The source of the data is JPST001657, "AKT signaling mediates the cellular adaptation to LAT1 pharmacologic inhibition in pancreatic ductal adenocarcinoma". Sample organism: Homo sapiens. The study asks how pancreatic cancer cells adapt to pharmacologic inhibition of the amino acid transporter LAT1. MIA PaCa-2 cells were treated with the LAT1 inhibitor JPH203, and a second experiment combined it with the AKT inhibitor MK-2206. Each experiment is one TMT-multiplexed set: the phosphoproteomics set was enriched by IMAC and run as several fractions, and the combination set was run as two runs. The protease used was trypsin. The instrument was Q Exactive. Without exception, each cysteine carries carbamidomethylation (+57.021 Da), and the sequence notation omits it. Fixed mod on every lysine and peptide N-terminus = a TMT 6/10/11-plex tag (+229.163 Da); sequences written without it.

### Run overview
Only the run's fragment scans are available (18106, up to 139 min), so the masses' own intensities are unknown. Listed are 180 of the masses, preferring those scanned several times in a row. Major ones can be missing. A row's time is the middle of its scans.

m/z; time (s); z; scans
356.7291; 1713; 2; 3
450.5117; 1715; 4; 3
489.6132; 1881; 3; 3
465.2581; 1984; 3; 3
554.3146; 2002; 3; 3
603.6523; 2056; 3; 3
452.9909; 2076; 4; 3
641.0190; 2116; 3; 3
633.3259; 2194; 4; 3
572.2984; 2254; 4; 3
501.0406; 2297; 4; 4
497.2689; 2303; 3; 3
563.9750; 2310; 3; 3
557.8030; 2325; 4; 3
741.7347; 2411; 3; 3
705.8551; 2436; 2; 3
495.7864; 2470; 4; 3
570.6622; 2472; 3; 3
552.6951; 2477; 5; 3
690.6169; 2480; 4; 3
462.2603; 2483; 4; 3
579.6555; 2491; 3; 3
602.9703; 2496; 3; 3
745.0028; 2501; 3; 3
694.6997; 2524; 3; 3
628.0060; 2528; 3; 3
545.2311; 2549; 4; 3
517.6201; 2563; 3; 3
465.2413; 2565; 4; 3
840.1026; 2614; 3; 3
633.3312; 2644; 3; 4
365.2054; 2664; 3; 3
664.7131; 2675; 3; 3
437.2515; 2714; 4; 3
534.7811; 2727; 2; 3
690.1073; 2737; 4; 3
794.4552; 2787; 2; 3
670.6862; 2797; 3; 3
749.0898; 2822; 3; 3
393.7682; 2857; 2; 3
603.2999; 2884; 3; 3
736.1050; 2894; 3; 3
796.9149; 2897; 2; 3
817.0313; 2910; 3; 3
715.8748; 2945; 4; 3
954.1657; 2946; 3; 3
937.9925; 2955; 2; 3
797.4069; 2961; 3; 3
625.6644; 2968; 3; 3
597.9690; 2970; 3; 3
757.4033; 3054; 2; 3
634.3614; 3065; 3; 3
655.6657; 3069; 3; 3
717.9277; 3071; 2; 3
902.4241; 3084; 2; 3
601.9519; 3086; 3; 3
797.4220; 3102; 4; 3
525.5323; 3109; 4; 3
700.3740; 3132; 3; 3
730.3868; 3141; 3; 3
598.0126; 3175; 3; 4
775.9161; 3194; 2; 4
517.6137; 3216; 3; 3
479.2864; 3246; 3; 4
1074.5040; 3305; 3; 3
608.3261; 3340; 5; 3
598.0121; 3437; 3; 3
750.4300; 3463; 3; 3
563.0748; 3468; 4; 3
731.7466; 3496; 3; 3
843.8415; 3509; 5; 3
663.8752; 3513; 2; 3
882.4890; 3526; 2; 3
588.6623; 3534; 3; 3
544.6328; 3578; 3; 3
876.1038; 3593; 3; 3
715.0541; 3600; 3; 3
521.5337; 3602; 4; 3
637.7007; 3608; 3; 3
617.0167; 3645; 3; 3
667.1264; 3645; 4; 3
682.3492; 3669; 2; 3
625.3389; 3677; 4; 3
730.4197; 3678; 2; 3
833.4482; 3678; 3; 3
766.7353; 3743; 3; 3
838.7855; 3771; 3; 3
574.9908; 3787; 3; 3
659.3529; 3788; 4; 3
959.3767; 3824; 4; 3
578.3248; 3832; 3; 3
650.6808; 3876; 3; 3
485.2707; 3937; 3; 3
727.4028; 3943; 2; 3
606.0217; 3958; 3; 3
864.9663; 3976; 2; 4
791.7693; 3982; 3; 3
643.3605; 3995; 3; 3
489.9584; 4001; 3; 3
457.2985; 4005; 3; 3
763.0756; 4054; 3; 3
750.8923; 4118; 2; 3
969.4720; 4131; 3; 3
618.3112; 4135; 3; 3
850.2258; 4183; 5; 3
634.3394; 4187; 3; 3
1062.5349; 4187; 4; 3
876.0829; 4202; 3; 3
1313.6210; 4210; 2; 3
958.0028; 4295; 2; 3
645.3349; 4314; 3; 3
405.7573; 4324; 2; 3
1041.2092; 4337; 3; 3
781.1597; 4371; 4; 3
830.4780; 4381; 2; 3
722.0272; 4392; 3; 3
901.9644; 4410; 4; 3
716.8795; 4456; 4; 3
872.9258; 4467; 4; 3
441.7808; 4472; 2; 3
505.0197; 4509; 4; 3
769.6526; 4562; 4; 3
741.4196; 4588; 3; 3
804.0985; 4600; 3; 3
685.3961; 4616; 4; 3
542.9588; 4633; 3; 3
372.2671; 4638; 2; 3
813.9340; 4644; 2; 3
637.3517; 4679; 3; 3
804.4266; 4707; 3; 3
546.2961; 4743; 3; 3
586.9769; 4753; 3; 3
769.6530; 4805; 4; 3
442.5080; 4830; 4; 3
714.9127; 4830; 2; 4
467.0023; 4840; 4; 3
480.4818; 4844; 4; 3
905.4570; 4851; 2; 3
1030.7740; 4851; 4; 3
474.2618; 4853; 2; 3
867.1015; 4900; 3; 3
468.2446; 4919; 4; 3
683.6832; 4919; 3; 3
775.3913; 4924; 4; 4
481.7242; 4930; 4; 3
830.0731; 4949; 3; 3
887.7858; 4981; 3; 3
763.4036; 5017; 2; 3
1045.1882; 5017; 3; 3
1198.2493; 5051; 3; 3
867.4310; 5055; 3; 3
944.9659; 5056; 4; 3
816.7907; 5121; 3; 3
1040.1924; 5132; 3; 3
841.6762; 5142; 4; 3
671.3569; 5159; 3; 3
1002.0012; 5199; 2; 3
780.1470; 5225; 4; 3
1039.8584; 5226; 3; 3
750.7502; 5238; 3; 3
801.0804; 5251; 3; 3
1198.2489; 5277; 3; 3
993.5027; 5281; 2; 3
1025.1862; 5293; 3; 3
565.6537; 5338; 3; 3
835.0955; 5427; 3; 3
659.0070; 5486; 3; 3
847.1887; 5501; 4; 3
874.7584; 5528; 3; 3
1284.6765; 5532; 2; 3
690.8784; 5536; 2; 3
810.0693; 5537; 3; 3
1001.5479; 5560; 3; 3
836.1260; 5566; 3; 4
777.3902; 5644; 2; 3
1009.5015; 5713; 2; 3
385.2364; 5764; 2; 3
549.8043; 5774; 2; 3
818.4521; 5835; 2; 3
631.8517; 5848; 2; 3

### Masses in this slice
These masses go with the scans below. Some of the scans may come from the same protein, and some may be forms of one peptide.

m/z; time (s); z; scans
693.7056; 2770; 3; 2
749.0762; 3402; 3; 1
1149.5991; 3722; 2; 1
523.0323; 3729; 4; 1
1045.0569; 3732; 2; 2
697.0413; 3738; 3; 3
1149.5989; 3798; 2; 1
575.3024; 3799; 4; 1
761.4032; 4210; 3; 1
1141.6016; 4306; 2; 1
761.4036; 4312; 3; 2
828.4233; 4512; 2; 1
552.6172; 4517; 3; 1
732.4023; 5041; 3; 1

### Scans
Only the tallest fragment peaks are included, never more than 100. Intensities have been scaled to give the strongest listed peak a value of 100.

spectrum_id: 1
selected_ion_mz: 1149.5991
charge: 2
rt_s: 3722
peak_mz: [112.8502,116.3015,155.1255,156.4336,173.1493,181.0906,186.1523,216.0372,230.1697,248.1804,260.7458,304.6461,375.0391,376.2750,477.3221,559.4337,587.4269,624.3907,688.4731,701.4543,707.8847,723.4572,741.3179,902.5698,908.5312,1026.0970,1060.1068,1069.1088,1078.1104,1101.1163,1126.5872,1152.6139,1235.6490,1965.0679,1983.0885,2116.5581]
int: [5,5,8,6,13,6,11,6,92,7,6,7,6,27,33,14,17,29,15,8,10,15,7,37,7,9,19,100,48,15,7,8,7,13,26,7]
Best match: KTVDM[+15.9949]ES[+79.9663]TEVFTK (0.60); or KTVDM[+15.9949]EST[+79.9663]EVFTK (0.35)
These differ only in where the modification sits.
From: Alpha-S2-casein (CSN1S2, P02663, Bos taurus), a common contaminant
Ion assignments (best match): y1 376.2750; y2 477.3221; y3 624.3907; y4 723.4572; b1 587.4269; b2 688.4731; b4 902.5698; a1 559.4337; tag ion 230.1697

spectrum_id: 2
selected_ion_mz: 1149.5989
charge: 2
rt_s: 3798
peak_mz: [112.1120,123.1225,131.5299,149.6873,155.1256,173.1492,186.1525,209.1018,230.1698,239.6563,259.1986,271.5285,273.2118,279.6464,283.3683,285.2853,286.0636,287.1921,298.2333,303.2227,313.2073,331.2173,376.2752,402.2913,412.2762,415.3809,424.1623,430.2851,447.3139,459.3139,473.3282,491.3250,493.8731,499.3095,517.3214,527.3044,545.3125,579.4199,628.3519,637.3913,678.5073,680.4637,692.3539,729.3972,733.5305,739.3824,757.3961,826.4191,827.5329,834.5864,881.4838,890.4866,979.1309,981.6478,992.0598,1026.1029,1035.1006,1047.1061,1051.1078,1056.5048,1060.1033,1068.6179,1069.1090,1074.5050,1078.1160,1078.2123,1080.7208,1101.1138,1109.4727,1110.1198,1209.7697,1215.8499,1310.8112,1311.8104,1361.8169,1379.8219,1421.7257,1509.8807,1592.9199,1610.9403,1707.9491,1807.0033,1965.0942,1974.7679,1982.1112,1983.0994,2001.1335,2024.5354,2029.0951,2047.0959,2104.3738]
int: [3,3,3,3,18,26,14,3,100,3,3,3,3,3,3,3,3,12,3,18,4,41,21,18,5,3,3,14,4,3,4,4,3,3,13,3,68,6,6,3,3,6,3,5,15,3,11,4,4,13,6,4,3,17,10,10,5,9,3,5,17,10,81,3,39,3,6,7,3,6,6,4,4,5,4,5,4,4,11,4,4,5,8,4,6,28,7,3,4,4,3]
Best match: TVDM[+15.9949]ES[+79.9663]TEVFTKK (0.95)
From: Alpha-S2-casein (CSN1S2, P02663, Bos taurus), a common contaminant
Ion assignments: y1 376.2752; y2 733.5305; y3 834.5864; y4 981.6478; y5 1080.7208; y6 1209.7697; y7 1310.8112; b1 331.2173; b2 430.2851; b3 545.3125; b4 692.3539; y8-H3PO4 1379.8219; b2-H2O 412.2762; b3-H2O 527.3044; b4-CH4SO 628.3519; b5-CH4SO 757.3961; a1 303.2227; a2 402.2913; a3 517.3214; tag ion 230.1698; y7 iso1 1311.8104

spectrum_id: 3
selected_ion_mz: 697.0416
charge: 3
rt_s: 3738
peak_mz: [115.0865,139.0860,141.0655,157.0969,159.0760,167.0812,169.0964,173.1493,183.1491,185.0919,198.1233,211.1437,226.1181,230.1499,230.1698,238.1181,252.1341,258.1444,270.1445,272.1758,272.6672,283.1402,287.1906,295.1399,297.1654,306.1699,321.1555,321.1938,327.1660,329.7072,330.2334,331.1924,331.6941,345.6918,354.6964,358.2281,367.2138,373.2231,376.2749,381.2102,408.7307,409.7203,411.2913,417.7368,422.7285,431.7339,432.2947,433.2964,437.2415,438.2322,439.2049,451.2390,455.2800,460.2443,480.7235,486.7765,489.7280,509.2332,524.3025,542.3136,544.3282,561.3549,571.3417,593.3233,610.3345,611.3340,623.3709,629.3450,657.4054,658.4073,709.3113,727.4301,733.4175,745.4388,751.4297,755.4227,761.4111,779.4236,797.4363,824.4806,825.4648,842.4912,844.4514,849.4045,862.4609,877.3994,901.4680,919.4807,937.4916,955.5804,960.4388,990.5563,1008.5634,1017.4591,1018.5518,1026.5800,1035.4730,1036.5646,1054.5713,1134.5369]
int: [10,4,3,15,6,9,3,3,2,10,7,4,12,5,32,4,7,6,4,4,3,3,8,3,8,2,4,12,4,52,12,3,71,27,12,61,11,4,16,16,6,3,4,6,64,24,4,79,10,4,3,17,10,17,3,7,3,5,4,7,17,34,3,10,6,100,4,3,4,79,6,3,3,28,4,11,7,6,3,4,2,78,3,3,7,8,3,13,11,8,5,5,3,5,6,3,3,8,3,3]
Best match: GAPSS[+79.9663]PATGVLPSPQGK (0.95)
From: Nucleoporin NUP188 (NUP188, Q5SRE5)
Ion assignments: y1 376.2749; y2 433.2964; y3 561.3549; y4 658.4073; y4(2+) 329.7072; y5 745.4388; y5(2+) 373.2231; y6 842.4912; y7 955.5804; b1 287.1906; b2 358.2281; b3 455.2800; b4 542.3136; b5 709.3113; b7 877.3994; b9 1035.4730; b10 1134.5369; y3-NH3 544.3282; y3-NH3(2+) 272.6672; y4-NH3(2+) 321.1938; y5-H2O 727.4301; y6-H2O 824.4806; y6-NH3 825.4648; b4-H2O 524.3025; b5-H3PO4 611.3340; b7-H3PO4 779.4236; b8-H2O 960.4388; b9-H3PO4 937.4916; b9-H2O 1017.4591; b10-H3PO4 1036.5646; a2 330.2334; a7 849.4045; internal TG-H2O 141.0655; internal GV 157.0969; internal TG 159.0760; internal PS-H2O 167.0812; internal AP 169.0964; internal LP-CO 183.1491; internal PS 185.0919; internal PQ-CO 198.1233; internal LP 211.1437; internal PQ 226.1181; internal PAT-H2O 252.1341; internal TGV 258.1444; internal PAT 270.1445; internal PQG 283.1402; internal PATG 327.1660; tag ion 230.1698

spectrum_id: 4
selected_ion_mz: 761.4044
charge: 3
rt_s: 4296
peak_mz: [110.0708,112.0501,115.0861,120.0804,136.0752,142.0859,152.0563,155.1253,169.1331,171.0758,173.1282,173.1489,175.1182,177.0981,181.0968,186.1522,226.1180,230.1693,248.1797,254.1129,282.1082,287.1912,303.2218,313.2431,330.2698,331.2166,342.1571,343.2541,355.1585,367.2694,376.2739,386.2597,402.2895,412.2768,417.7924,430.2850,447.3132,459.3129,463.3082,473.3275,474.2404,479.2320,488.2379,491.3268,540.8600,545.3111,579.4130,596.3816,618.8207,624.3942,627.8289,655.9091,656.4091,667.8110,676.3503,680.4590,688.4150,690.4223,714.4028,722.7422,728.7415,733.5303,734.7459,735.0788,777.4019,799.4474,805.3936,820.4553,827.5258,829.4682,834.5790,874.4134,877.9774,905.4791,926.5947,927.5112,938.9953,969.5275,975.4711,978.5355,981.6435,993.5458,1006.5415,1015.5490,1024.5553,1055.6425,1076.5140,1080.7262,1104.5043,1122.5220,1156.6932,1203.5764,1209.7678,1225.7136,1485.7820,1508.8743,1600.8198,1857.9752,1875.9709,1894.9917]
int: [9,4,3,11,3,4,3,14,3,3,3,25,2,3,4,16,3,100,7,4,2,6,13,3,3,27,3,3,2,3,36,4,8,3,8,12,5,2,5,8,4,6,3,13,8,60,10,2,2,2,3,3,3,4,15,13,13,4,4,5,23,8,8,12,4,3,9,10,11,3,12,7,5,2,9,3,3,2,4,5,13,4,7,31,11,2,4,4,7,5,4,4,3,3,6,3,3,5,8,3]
Against scan 2, this peptide measures about 15.99 Da lighter. Shared peaks include scan 2's b1, b2, b3, y1, y2, y3 and y4. Moved by the same mass: that scan's b4 to 676.3503.
Best match: TVDMES[+79.9663]TEVFTKK (0.95); or TVDMEST[+79.9663]EVFTKK (0.05)
These differ only in where the modification sits.
From: Alpha-S2-casein (CSN1S2, P02663, Bos taurus), a common contaminant
Ion assignments (best match): y1 376.2739; y2 733.5303; y2(2+) 367.2694; y3 834.5790; y3(2+) 417.7924; y4 981.6435; y4(2+) 491.3268; y5(2+) 540.8600; y7(2+) 655.9091; b1 331.2166; b2 430.2850; b3 545.3111; b4 676.3503; b5 805.3936; y6-H2O(2+) 596.3816; y8-H3PO4(2+) 690.4223; y9-H3PO4 1508.8743; y10-H3PO4(2+) 820.4553; y11-H3PO4(2+) 877.9774; y12-H3PO4(2+) 927.5112; b2-H2O 412.2768; b6-H3PO4 874.4134; b7-H3PO4 975.4711; b8-H3PO4 1104.5043; b9-H3PO4 1203.5764; a1 303.2218; a2 402.2895; a5 777.4019; prec-H3PO4(3+) 728.7415; internal TK 459.3129; imm. F 120.0804; tag ion 230.1693; y7(2+) iso1 656.4091

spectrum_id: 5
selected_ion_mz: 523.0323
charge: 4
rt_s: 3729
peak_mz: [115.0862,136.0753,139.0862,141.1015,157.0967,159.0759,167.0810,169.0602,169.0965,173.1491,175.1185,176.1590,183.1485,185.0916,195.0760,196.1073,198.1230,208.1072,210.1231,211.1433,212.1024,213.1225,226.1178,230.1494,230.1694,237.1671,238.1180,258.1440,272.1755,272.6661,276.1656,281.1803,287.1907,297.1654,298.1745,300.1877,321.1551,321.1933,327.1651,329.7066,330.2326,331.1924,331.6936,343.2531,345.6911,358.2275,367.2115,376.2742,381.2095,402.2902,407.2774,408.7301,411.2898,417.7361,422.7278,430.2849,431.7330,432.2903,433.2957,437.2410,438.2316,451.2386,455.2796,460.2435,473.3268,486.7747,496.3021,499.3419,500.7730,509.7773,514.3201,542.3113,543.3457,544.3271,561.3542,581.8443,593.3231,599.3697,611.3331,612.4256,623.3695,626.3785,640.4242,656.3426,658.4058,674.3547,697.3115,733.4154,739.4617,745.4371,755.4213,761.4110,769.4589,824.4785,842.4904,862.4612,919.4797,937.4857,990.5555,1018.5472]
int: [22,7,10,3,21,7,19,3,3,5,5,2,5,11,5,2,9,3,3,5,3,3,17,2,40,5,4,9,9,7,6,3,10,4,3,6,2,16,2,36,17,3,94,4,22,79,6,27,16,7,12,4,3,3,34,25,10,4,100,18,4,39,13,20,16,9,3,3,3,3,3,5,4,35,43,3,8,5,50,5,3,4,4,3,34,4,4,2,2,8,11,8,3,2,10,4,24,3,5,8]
Same neutral mass as scan 3, in a different charge state and at about the same time. Shared peaks include that scan's b4, y1, y2, y3, y4, y4(2+), y5 and y6.
Best match: GAPSS[+79.9663]PATGVLPSPQGK (0.95)
From: Nucleoporin NUP188 (NUP188, Q5SRE5)
Ion assignments: y1 376.2742; y2 433.2957; y3 561.3542; y3(2+) 281.1803; y4 658.4058; y4(2+) 329.7066; y5 745.4371; y6 842.4904; b1 287.1907; b2 358.2275; b3 455.2796; b4 542.3113; y3-H2O 543.3457; y3-NH3 544.3271; y3-NH3(2+) 272.6661; y4-NH3(2+) 321.1933; y6-H2O 824.4785; b5-H3PO4 611.3331; b9-H3PO4 937.4857; a2 330.2326; a4 514.3201; internal TGV 258.1440; internal LPS 298.1745; internal PATG 327.1651; tag ion 230.1694

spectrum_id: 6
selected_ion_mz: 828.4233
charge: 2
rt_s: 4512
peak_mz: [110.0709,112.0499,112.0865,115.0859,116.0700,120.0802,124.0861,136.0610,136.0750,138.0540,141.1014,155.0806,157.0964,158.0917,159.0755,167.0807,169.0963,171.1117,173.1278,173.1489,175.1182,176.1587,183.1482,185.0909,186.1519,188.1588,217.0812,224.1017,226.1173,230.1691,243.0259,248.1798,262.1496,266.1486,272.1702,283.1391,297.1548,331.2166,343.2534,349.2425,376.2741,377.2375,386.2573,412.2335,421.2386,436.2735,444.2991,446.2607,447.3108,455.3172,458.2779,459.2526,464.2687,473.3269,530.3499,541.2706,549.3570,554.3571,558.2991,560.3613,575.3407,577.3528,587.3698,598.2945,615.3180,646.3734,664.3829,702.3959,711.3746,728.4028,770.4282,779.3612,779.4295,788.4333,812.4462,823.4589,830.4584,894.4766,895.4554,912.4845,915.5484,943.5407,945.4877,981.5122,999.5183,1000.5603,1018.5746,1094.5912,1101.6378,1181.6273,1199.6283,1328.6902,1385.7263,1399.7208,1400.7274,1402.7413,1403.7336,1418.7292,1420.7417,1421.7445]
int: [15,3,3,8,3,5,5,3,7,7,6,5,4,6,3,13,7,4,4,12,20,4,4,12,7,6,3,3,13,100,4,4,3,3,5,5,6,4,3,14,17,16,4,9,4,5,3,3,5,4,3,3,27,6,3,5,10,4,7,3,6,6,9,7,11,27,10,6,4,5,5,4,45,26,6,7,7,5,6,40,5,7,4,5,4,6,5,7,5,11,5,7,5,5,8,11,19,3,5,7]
Best match: FSLS[+79.9663]PSLGPQASR (0.98)
From: Protein FAM53C (FAM53C, Q9NYF3)
Ion assignments: y1 175.1182; y2 262.1496; y5 558.2991; y6 615.3180; y7 728.4028; y9 912.4845; b1 377.2375; b2 464.2687; b3 577.3528; y1-NH3 158.0917; y5-NH3 541.2706; y6-NH3 598.2945; y7-NH3 711.3746; y9-H2O 894.4766; y9-NH3 895.4554; y10-H3PO4 981.5122; y11-H3PO4 1094.5912; y12-H3PO4 1181.6273; b2-H2O 446.2607; b4-H3PO4 646.3734; b6-H3PO4 830.4584; b7-H3PO4 943.5407; b8-H3PO4 1000.5603; a1 349.2425; a2 436.2735; a3 549.3570; prec-H3PO4(2+) 779.4295; internal GPQ 283.1391; internal PQA 297.1548; imm. R-NH3 112.0865; imm. F 120.0802; tag ion 230.1691

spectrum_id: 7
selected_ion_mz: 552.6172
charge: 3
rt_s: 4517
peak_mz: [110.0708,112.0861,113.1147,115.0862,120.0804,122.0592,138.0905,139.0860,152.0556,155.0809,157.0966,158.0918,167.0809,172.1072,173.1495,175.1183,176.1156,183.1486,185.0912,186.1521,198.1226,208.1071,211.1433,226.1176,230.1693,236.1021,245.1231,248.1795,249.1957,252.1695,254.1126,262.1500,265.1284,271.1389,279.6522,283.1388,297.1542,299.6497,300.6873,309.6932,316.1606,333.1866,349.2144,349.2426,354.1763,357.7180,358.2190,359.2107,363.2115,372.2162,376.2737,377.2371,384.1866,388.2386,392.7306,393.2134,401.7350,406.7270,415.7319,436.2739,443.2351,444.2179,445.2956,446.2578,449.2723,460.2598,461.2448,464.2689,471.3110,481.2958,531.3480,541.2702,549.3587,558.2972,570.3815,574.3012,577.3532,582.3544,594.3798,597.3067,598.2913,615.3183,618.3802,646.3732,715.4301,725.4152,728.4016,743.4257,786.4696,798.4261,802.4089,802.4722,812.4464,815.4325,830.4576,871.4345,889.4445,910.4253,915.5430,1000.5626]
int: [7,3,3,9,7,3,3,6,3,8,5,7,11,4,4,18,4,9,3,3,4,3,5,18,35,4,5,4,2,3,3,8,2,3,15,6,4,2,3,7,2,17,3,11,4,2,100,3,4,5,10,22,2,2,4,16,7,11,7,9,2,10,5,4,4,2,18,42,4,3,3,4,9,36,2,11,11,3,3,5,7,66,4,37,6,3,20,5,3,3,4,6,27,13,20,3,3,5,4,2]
Same neutral mass as scan 6, in a different charge state and at about the same time. Shared peaks include scan 6's b1, b2, b3, y1, y2, y5, y6 and y7.
Best match: FSLS[+79.9663]PSLGPQASR (0.99)
From: Protein FAM53C (FAM53C, Q9NYF3)
Ion assignments: y1 175.1183; y2 262.1500; y3 333.1866; y4 461.2448; y5 558.2972; y5(2+) 279.6522; y6 615.3183; y7 728.4016; y8 815.4325; b1 377.2371; b2 464.2689; b3 577.3532; y1-NH3 158.0918; y2-NH3 245.1231; y3-NH3 316.1606; y4-H2O 443.2351; y4-NH3 444.2179; y5-NH3 541.2702; y5-NH3(2+) 271.1389; y6-H2O 597.3067; y6-NH3 598.2913; y6-NH3(2+) 299.6497; b2-H2O 446.2578; b4-H3PO4 646.3732; b5-H3PO4 743.4257; b6-H3PO4 830.4576; b6-H2O 910.4253; b8-H3PO4 1000.5626; a1 349.2426; a2 436.2739; a3 549.3587; internal GP 155.0809; internal PS-CO 157.0966; internal PS-H2O 167.0809; internal PS 185.0912; internal PQ-CO 198.1226; internal PQ 226.1176; internal GPQ 283.1388; internal PQA 297.1542; internal GPQA 354.1763; internal PQAS 384.1866; imm. R-NH3 112.0861; imm. F 120.0804; tag ion 230.1693

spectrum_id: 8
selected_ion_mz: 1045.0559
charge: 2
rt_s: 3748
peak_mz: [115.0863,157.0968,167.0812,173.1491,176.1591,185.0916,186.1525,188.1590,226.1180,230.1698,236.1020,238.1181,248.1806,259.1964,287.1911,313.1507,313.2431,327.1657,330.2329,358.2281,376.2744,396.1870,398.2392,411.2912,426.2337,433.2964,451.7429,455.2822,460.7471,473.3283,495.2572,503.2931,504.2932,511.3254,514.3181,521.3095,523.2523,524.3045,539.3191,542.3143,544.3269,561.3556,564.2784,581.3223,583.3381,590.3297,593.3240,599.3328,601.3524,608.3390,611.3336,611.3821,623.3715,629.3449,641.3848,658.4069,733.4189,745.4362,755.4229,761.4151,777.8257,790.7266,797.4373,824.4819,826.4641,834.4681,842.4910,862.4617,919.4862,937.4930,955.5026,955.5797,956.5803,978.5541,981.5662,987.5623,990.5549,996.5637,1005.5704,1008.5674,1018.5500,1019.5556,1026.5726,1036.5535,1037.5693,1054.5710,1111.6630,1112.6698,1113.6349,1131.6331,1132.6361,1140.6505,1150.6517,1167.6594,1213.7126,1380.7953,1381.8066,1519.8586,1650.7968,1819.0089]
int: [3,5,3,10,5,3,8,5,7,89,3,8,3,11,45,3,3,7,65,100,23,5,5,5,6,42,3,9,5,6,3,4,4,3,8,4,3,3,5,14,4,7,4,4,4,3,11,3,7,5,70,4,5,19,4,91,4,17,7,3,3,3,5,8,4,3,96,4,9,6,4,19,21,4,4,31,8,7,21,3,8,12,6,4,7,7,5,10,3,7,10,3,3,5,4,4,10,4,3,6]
The same neutral mass as scan 5, in a different charge state and at about the same time. A modification may sit on another residue here, which would move the fragments between the two sites. Recurring here: scan 5's b3, b4, y1, y2, y3, y4, y5 and y6.
Best match: GAPSSPAT[+79.9663]GVLPSPQGK (0.95)
From: Nucleoporin NUP188 (NUP188, Q5SRE5)
Ion assignments: y1 376.2744; y2 433.2964; y3 561.3556; y4 658.4069; y5 745.4362; y6 842.4910; y7 955.5797; y9 1111.6630; b1 287.1911; b2 358.2281; b3 455.2822; b4 542.3143; b5 629.3449; b7 797.4373; y3-NH3 544.3269; y4-NH3 641.3848; y6-H2O 824.4819; b4-H2O 524.3045; b5-H2O 611.3336; b9-H3PO4 937.4930; a1 259.1964; a2 330.2329; a4 514.3181; a5 601.3524; prec-NH3(2+) 1036.5535; internal GV 157.0968; internal PS-H2O 167.0812; internal PS 185.0916; internal PQ 226.1180; internal SPQ 313.1507; tag ion 230.1698; y7 iso1 956.5803

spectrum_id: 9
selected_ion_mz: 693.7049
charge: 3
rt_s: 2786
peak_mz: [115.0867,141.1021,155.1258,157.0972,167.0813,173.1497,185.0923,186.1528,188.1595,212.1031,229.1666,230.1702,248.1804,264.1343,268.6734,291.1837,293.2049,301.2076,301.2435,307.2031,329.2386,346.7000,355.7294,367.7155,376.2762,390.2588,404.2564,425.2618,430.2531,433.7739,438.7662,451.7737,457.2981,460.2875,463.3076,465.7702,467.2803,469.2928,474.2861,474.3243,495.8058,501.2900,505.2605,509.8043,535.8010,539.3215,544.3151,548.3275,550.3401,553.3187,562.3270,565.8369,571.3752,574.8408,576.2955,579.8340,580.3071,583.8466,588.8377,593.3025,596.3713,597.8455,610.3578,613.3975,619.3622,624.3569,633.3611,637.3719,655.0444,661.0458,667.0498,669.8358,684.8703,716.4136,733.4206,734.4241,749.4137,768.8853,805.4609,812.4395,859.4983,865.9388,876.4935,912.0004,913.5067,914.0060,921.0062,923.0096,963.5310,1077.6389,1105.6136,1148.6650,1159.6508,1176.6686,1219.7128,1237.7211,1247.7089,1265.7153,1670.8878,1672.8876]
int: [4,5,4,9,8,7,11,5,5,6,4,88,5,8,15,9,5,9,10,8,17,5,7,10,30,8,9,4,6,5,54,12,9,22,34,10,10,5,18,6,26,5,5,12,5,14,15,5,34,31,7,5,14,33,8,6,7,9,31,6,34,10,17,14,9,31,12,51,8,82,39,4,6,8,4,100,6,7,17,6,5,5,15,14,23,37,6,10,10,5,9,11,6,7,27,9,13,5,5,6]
Best match: VQRPPS[+79.9663]AASAAPSSSK (0.99)
From: Nucleoporin NUP188 (NUP188, Q5SRE5)
Ion assignments: y1 376.2762; y2 463.3076; y3 550.3401; y4 637.3719; y5 734.4241; y5(2+) 367.7155; y6 805.4609; y7 876.4935; y8 963.5310; y10 1105.6136; b1 329.2386; b2 457.2981; b3 613.3975; b3(2+) 307.2031; b4(2+) 355.7294; b5(2+) 404.2564; y4-H2O 619.3622; y5-H2O 716.4136; y13-H3PO4(2+) 684.8703; b3-NH3 596.3713; b6-H3PO4(2+) 438.7662; b7-H3PO4(2+) 474.2861; b8-H3PO4(2+) 509.8043; b9-H3PO4(2+) 553.3187; b9-H2O(2+) 593.3025; b10-H3PO4 1176.6686; b10-H3PO4(2+) 588.8377; b11-H3PO4 1247.7089; b11-H3PO4(2+) 624.3569; a1 301.2435; prec-H3PO4(3+) 661.0458; internal PS-CO 157.0972; internal PS-H2O 167.0813; internal PS 185.0923; tag ion 230.1702

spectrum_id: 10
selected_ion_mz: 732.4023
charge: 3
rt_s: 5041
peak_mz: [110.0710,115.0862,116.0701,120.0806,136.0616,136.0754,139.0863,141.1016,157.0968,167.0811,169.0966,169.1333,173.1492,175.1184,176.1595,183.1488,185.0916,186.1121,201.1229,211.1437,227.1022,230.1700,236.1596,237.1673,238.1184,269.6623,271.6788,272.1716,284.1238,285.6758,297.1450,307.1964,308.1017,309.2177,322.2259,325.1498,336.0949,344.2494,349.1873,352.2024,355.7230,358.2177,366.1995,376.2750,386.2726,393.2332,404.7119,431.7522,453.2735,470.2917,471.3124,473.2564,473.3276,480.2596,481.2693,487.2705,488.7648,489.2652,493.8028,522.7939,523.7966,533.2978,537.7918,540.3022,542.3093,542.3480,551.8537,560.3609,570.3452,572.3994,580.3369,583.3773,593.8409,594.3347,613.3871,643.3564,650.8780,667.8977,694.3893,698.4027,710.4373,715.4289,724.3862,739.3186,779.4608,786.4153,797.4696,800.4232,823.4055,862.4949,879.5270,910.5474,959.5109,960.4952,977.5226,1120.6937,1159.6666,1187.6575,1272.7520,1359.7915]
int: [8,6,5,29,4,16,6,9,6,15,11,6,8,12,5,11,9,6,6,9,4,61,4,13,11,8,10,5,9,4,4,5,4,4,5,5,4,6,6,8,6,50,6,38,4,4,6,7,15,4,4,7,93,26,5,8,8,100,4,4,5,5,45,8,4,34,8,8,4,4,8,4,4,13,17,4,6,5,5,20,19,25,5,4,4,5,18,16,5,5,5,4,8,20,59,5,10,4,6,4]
Best match: RTLDFDPLLSPAS[+79.9663]PK (0.99)
From: Akirin-2 (AKIRIN2, Q53H80)
Ion assignments: y1 376.2750; y2 473.3276; y2(2+) 237.1673; y5(2+) 404.7119; b1 386.2726; b4 715.4289; b4(2+) 358.2177; b5 862.4949; b5(2+) 431.7522; b6 977.5226; b6(2+) 489.2652; b7(2+) 537.7918; b8 1187.6575; b8(2+) 594.3347; b9(2+) 650.8780; b10(2+) 694.3893; y3-H3PO4 542.3480; y3-H3PO4(2+) 271.6788; y4-H3PO4 613.3871; y4-H3PO4(2+) 307.1964; y5-H3PO4 710.4373; y5-H3PO4(2+) 355.7230; y6-H3PO4 797.4696; y7-H3PO4 910.5474; y9-H3PO4 1120.6937; b2-NH3 470.2917; b3-NH3 583.3773; b4-NH3 698.4027; b6-H2O 959.5109; b6-NH3 960.4952; b6-H2O(2+) 480.2596; a8 1159.6666; internal PA-CO 141.1016; internal SP-CO 157.0968; internal SP-H2O 167.0811; internal PA 169.0966; internal PL-CO 183.1488; internal SP 185.0916; internal LS 201.1229; internal PL 211.1437; internal PAS[+79.9663] 336.0949; imm. F 120.0806; tag ion 230.1700

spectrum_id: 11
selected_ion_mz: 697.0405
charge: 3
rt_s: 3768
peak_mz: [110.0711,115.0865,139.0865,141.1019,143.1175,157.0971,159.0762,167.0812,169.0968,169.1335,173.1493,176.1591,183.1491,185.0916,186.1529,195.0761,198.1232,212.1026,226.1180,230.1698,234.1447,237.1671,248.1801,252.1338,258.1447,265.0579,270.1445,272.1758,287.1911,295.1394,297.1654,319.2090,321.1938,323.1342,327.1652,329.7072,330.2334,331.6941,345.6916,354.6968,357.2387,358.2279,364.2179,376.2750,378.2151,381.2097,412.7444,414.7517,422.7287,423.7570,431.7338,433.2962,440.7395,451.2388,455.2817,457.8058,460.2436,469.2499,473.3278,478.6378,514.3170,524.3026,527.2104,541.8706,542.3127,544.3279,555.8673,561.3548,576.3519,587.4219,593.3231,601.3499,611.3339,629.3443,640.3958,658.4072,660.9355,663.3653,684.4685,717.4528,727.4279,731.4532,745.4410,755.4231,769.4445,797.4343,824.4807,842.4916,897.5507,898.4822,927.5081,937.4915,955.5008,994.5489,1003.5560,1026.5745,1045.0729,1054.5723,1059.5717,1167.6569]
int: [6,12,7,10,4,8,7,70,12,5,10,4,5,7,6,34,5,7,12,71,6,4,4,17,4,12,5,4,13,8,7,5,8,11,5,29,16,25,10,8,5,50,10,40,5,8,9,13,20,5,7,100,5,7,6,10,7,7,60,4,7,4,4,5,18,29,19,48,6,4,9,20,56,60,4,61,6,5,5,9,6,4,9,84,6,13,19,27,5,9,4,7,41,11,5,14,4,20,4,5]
Same neutral mass as scan 5, at another charge. A modification may sit on another residue here, which would move the fragments between the two sites. Shared peaks include scan 5's b2, b3, b4, y1, y2, y3, y4 and y4(2+).
Best match: GAPSSPATGVLPS[+79.9663]PQGK (0.99)
From: Nucleoporin NUP188 (NUP188, Q5SRE5)
Ion assignments: y1 376.2750; y2 433.2962; y3 561.3548; y4 658.4072; y4(2+) 329.7072; b1 287.1911; b2 358.2279; b3 455.2817; b4 542.3127; b5 629.3443; b7 797.4343; b8 898.4822; b9 955.5008; b10 1054.5723; b11 1167.6569; y3-NH3 544.3279; y4-H2O 640.3958; y4-NH3(2+) 321.1938; y5-H3PO4 727.4279; y5-H3PO4(2+) 364.2179; y6-H3PO4 824.4807; y6-H3PO4(2+) 412.7444; b4-H2O 524.3026; b5-H2O 611.3339; b9-H2O 937.4915; a2 330.2334; a4 514.3170; a5 601.3499; a7 769.4445; a9 927.5081; a10 1026.5745; internal AP-CO 141.1019; internal GV 157.0971; internal TG 159.0762; internal PS-H2O 167.0812; internal AP 169.0968; internal PS 185.0916; internal PQ-CO 198.1232; internal PQ 226.1180; internal PAT-H2O 252.1338; internal TGV 258.1447; internal PS[+79.9663] 265.0579; internal PAT 270.1445; internal PATG 327.1652; tag ion 230.1698

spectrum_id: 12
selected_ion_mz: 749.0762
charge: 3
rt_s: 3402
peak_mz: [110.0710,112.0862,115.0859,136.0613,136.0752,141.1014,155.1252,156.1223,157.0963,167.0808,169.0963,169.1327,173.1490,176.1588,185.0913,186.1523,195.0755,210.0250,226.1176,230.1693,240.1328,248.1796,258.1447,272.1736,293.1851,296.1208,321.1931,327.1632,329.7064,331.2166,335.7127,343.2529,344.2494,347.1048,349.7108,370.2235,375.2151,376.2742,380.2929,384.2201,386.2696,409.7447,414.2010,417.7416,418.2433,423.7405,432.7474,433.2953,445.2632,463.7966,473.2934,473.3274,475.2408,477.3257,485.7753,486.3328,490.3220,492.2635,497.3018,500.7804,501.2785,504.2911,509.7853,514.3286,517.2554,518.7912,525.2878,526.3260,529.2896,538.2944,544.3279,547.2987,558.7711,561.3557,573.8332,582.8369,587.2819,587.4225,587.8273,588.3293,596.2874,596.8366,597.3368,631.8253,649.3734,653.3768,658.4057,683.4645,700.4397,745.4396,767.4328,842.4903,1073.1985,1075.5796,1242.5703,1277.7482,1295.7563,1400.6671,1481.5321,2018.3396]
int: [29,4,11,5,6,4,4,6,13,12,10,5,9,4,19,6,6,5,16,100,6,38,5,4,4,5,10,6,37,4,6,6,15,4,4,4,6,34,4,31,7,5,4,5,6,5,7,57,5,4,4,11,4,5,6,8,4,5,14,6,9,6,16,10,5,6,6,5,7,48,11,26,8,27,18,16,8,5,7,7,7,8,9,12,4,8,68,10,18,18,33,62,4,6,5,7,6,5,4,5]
Against scan 3, this peptide measures about 156.10 Da heavier. Recurring here: scan 3's y1, y2, y3, y4, y4(2+), y5 and y6. Shifted by that mass: that scan's b2 to 514.3286 (b3 here).
Best match: RGAPSS[+79.9663]PATGVLPSPQGK (0.95)
From: Nucleoporin NUP188 (NUP188, Q5SRE5)
Ion assignments: y1 376.2742; y2 433.2953; y3 561.3557; y4 658.4057; y4(2+) 329.7064; y5 745.4396; y6 842.4903; b1 386.2696; b3 514.3286; b5(2+) 349.7108; b8(2+) 517.2554; b10(2+) 596.2874; y3-NH3 544.3279; y4-NH3(2+) 321.1931; b3-NH3 497.3018; b6-H3PO4 767.4328; b6-H3PO4(2+) 384.2201; b7-H3PO4(2+) 432.7474; b9-H3PO4(2+) 518.7912; b9-H2O(2+) 558.7711; b10-H3PO4(2+) 547.2987; b10-H2O(2+) 587.2819; b11-H3PO4(2+) 596.8366; b12-H3PO4(2+) 653.3768; a3 486.3328; internal AP-CO 141.1014; internal GV 157.0963; internal PS-H2O 167.0808; internal AP 169.0963; internal PS 185.0913; internal PQ 226.1176; internal TGV-H2O 240.1328; internal TGV 258.1447; internal PATG 327.1632; imm. R-NH3 112.0862; tag ion 230.1693; b11-H3PO4(2+) iso1 597.3368

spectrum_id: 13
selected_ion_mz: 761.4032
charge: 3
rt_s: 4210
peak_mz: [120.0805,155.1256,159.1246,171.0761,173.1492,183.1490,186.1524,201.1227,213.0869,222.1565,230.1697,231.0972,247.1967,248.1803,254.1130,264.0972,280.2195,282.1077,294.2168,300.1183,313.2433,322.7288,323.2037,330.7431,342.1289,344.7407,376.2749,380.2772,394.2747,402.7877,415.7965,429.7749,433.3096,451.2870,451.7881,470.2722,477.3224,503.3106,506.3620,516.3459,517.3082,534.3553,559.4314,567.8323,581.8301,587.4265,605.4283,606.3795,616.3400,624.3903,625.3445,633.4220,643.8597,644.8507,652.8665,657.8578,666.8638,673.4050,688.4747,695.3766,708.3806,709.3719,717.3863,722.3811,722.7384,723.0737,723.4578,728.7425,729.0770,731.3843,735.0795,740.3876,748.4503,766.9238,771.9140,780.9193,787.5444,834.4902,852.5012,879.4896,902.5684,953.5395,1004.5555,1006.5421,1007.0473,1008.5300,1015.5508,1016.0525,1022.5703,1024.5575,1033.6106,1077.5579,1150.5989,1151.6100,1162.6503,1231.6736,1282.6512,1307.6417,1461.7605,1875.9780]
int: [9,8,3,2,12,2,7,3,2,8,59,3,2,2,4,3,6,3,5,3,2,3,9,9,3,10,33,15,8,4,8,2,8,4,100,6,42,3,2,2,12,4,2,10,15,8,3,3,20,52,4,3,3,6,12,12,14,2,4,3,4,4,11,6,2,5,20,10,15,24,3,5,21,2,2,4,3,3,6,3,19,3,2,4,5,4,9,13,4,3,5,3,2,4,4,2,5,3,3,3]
Best match: KTVDMES[+79.9663]TEVFTK (0.90); or KTVDMEST[+79.9663]EVFTK (0.05)
These differ only in where the modification sits.
From: Alpha-S2-casein (CSN1S2, P02663, Bos taurus), a common contaminant
Ion assignments (best match): y1 376.2749; y2 477.3224; y3 624.3903; y4 723.4578; y5 852.5012; y6 953.5395; b1 587.4265; b1(2+) 294.2168; b2 688.4747; b2(2+) 344.7407; b3 787.5444; b3(2+) 394.2747; b4 902.5684; b4(2+) 451.7881; b5 1033.6106; b5(2+) 517.3082; b6 1162.6503; b6(2+) 581.8301; y3-H2O 606.3795; y5-H2O 834.4902; y7-H3PO4 1022.5703; y8-H3PO4 1151.6100; y9-H3PO4 1282.6512; b7-H3PO4 1231.6736; b7-H3PO4(2+) 616.3400; b8-H3PO4(2+) 666.8638; b9-H3PO4 1461.7605; b9-H3PO4(2+) 731.3843; b10-H3PO4(2+) 780.9193; a1 559.4314; prec-H3PO4(3+) 728.7425; internal TV 201.1227; internal TE-H2O 213.0869; internal TE 231.0972; imm. F 120.0805; tag ion 230.1697; prec-H3PO4(3+) iso1 729.0770

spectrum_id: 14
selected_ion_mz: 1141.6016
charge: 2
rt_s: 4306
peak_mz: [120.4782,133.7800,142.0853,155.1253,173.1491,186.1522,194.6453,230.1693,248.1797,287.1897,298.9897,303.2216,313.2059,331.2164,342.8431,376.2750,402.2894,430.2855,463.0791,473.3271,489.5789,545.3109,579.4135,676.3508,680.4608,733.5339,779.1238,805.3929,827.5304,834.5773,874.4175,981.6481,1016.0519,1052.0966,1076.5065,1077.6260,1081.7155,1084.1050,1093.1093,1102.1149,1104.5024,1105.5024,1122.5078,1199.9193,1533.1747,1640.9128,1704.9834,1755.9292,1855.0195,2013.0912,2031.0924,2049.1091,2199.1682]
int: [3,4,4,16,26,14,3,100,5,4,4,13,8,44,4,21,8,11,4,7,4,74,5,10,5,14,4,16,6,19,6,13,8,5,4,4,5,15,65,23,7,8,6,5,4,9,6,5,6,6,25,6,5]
Same neutral mass as scan 4, at another charge and at about the same time. The peaks in common include scan 4's b2, b3, b4, b5, y1, y2, y3 and y4.
Best match: TVDMES[+79.9663]TEVFTKK (0.70); or TVDMEST[+79.9663]EVFTKK (0.25)
These differ only in where the modification sits.
From: Alpha-S2-casein (CSN1S2, P02663, Bos taurus), a common contaminant
Ion assignments (best match): y1 376.2750; y2 733.5339; y3 834.5773; y4 981.6481; b1 331.2164; b2 430.2855; b3 545.3109; b4 676.3508; b5 805.3929; b6-H3PO4 874.4175; b8-H3PO4 1104.5024; a1 303.2216; a2 402.2894; tag ion 230.1693; b8-H3PO4 iso1 1105.5024

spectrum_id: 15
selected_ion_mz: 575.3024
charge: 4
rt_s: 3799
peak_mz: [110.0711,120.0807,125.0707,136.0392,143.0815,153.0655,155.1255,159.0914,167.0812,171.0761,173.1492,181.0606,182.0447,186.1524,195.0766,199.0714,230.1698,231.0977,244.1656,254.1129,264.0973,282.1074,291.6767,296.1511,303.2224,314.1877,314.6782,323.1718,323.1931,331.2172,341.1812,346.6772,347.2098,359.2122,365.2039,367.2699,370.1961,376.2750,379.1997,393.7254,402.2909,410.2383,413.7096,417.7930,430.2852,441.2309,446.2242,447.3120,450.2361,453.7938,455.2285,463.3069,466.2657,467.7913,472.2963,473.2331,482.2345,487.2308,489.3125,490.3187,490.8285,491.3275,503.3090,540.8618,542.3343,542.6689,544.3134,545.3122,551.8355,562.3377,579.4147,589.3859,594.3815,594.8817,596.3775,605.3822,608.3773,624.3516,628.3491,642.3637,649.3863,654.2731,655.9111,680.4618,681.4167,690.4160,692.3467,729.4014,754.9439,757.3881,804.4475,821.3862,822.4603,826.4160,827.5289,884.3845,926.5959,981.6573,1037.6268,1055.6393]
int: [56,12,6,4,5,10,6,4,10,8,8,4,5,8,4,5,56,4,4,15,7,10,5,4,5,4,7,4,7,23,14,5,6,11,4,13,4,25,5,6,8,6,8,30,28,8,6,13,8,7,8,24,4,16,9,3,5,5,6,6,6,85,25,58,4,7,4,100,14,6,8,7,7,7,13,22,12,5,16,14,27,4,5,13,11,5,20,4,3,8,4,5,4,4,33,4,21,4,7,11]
Same neutral mass as scan 2, in a different charge state and at about the same time. The peaks in common include that scan's b1, b2, b3, b4 and y1.
Best match: TVDM[+15.9949]ES[+79.9663]TEVFTKK (0.85); or TVDM[+15.9949]EST[+79.9663]EVFTKK (0.10)
These differ only in where the modification sits.
From: Alpha-S2-casein (CSN1S2, P02663, Bos taurus), a common contaminant
Ion assignments (best match): y1 376.2750; y2(2+) 367.2699; y3(2+) 417.7930; y4(2+) 491.3275; y5(2+) 540.8618; y6(2+) 605.3822; y7(2+) 655.9111; b1 331.2172; b2 430.2852; b3 545.3122; b4 692.3467; b5 821.3862; y6-H2O(2+) 596.3775; y8-H3PO4(2+) 690.4160; y9-H3PO4(2+) 754.9439; b4-CH4SO 628.3491; b5-CH4SO 757.3881; a1 303.2224; a2 402.2909; imm. F 120.0807; tag ion 230.1698

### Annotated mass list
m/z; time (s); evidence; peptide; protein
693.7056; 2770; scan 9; VQRPPS[+79.9663]AASAAPSSSK; NUP188
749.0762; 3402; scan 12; RGAPSS[+79.9663]PATGVLPSPQGK; NUP188
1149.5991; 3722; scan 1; KTVDM[+15.9949]ES[+79.9663]TEVFTK (site uncertain); CSN1S2 of Bos taurus, a contaminant
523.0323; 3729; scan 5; GAPSS[+79.9663]PATGVLPSPQGK; NUP188
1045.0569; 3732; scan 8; GAPSSPAT[+79.9663]GVLPSPQGK; NUP188
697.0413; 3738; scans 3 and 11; GAPSSPATGVLPS[+79.9663]PQGK; NUP188
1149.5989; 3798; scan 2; TVDM[+15.9949]ES[+79.9663]TEVFTKK; CSN1S2 of Bos taurus, a contaminant
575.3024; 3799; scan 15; TVDM[+15.9949]ES[+79.9663]TEVFTKK (site uncertain); CSN1S2 of Bos taurus, a contaminant
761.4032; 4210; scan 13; KTVDMES[+79.9663]TEVFTK (site uncertain); CSN1S2 of Bos taurus, a contaminant
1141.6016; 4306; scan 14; TVDMES[+79.9663]TEVFTKK (site uncertain); CSN1S2 of Bos taurus, a contaminant
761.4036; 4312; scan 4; TVDMES[+79.9663]TEVFTKK (site uncertain); CSN1S2 of Bos taurus, a contaminant
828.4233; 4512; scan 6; FSLS[+79.9663]PSLGPQASR; FAM53C
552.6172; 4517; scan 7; FSLS[+79.9663]PSLGPQASR; FAM53C
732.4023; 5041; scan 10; RTLDFDPLLSPAS[+79.9663]PK; AKIRIN2

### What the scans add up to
- Scans 1, 2, 4, 13, 14 and 15: 2 peptides of Alpha-S2-casein (CSN1S2, P02663, Bos taurus), a common contaminant. These scans cover residues 152-165 of its 222 residues.
- Scans 3, 5, 8, 9, 11 and 12: 3 peptides of Nucleoporin NUP188 (NUP188, Q5SRE5). These scans cover residues 1518-1533 and 1704-1721 of its 1749 residues.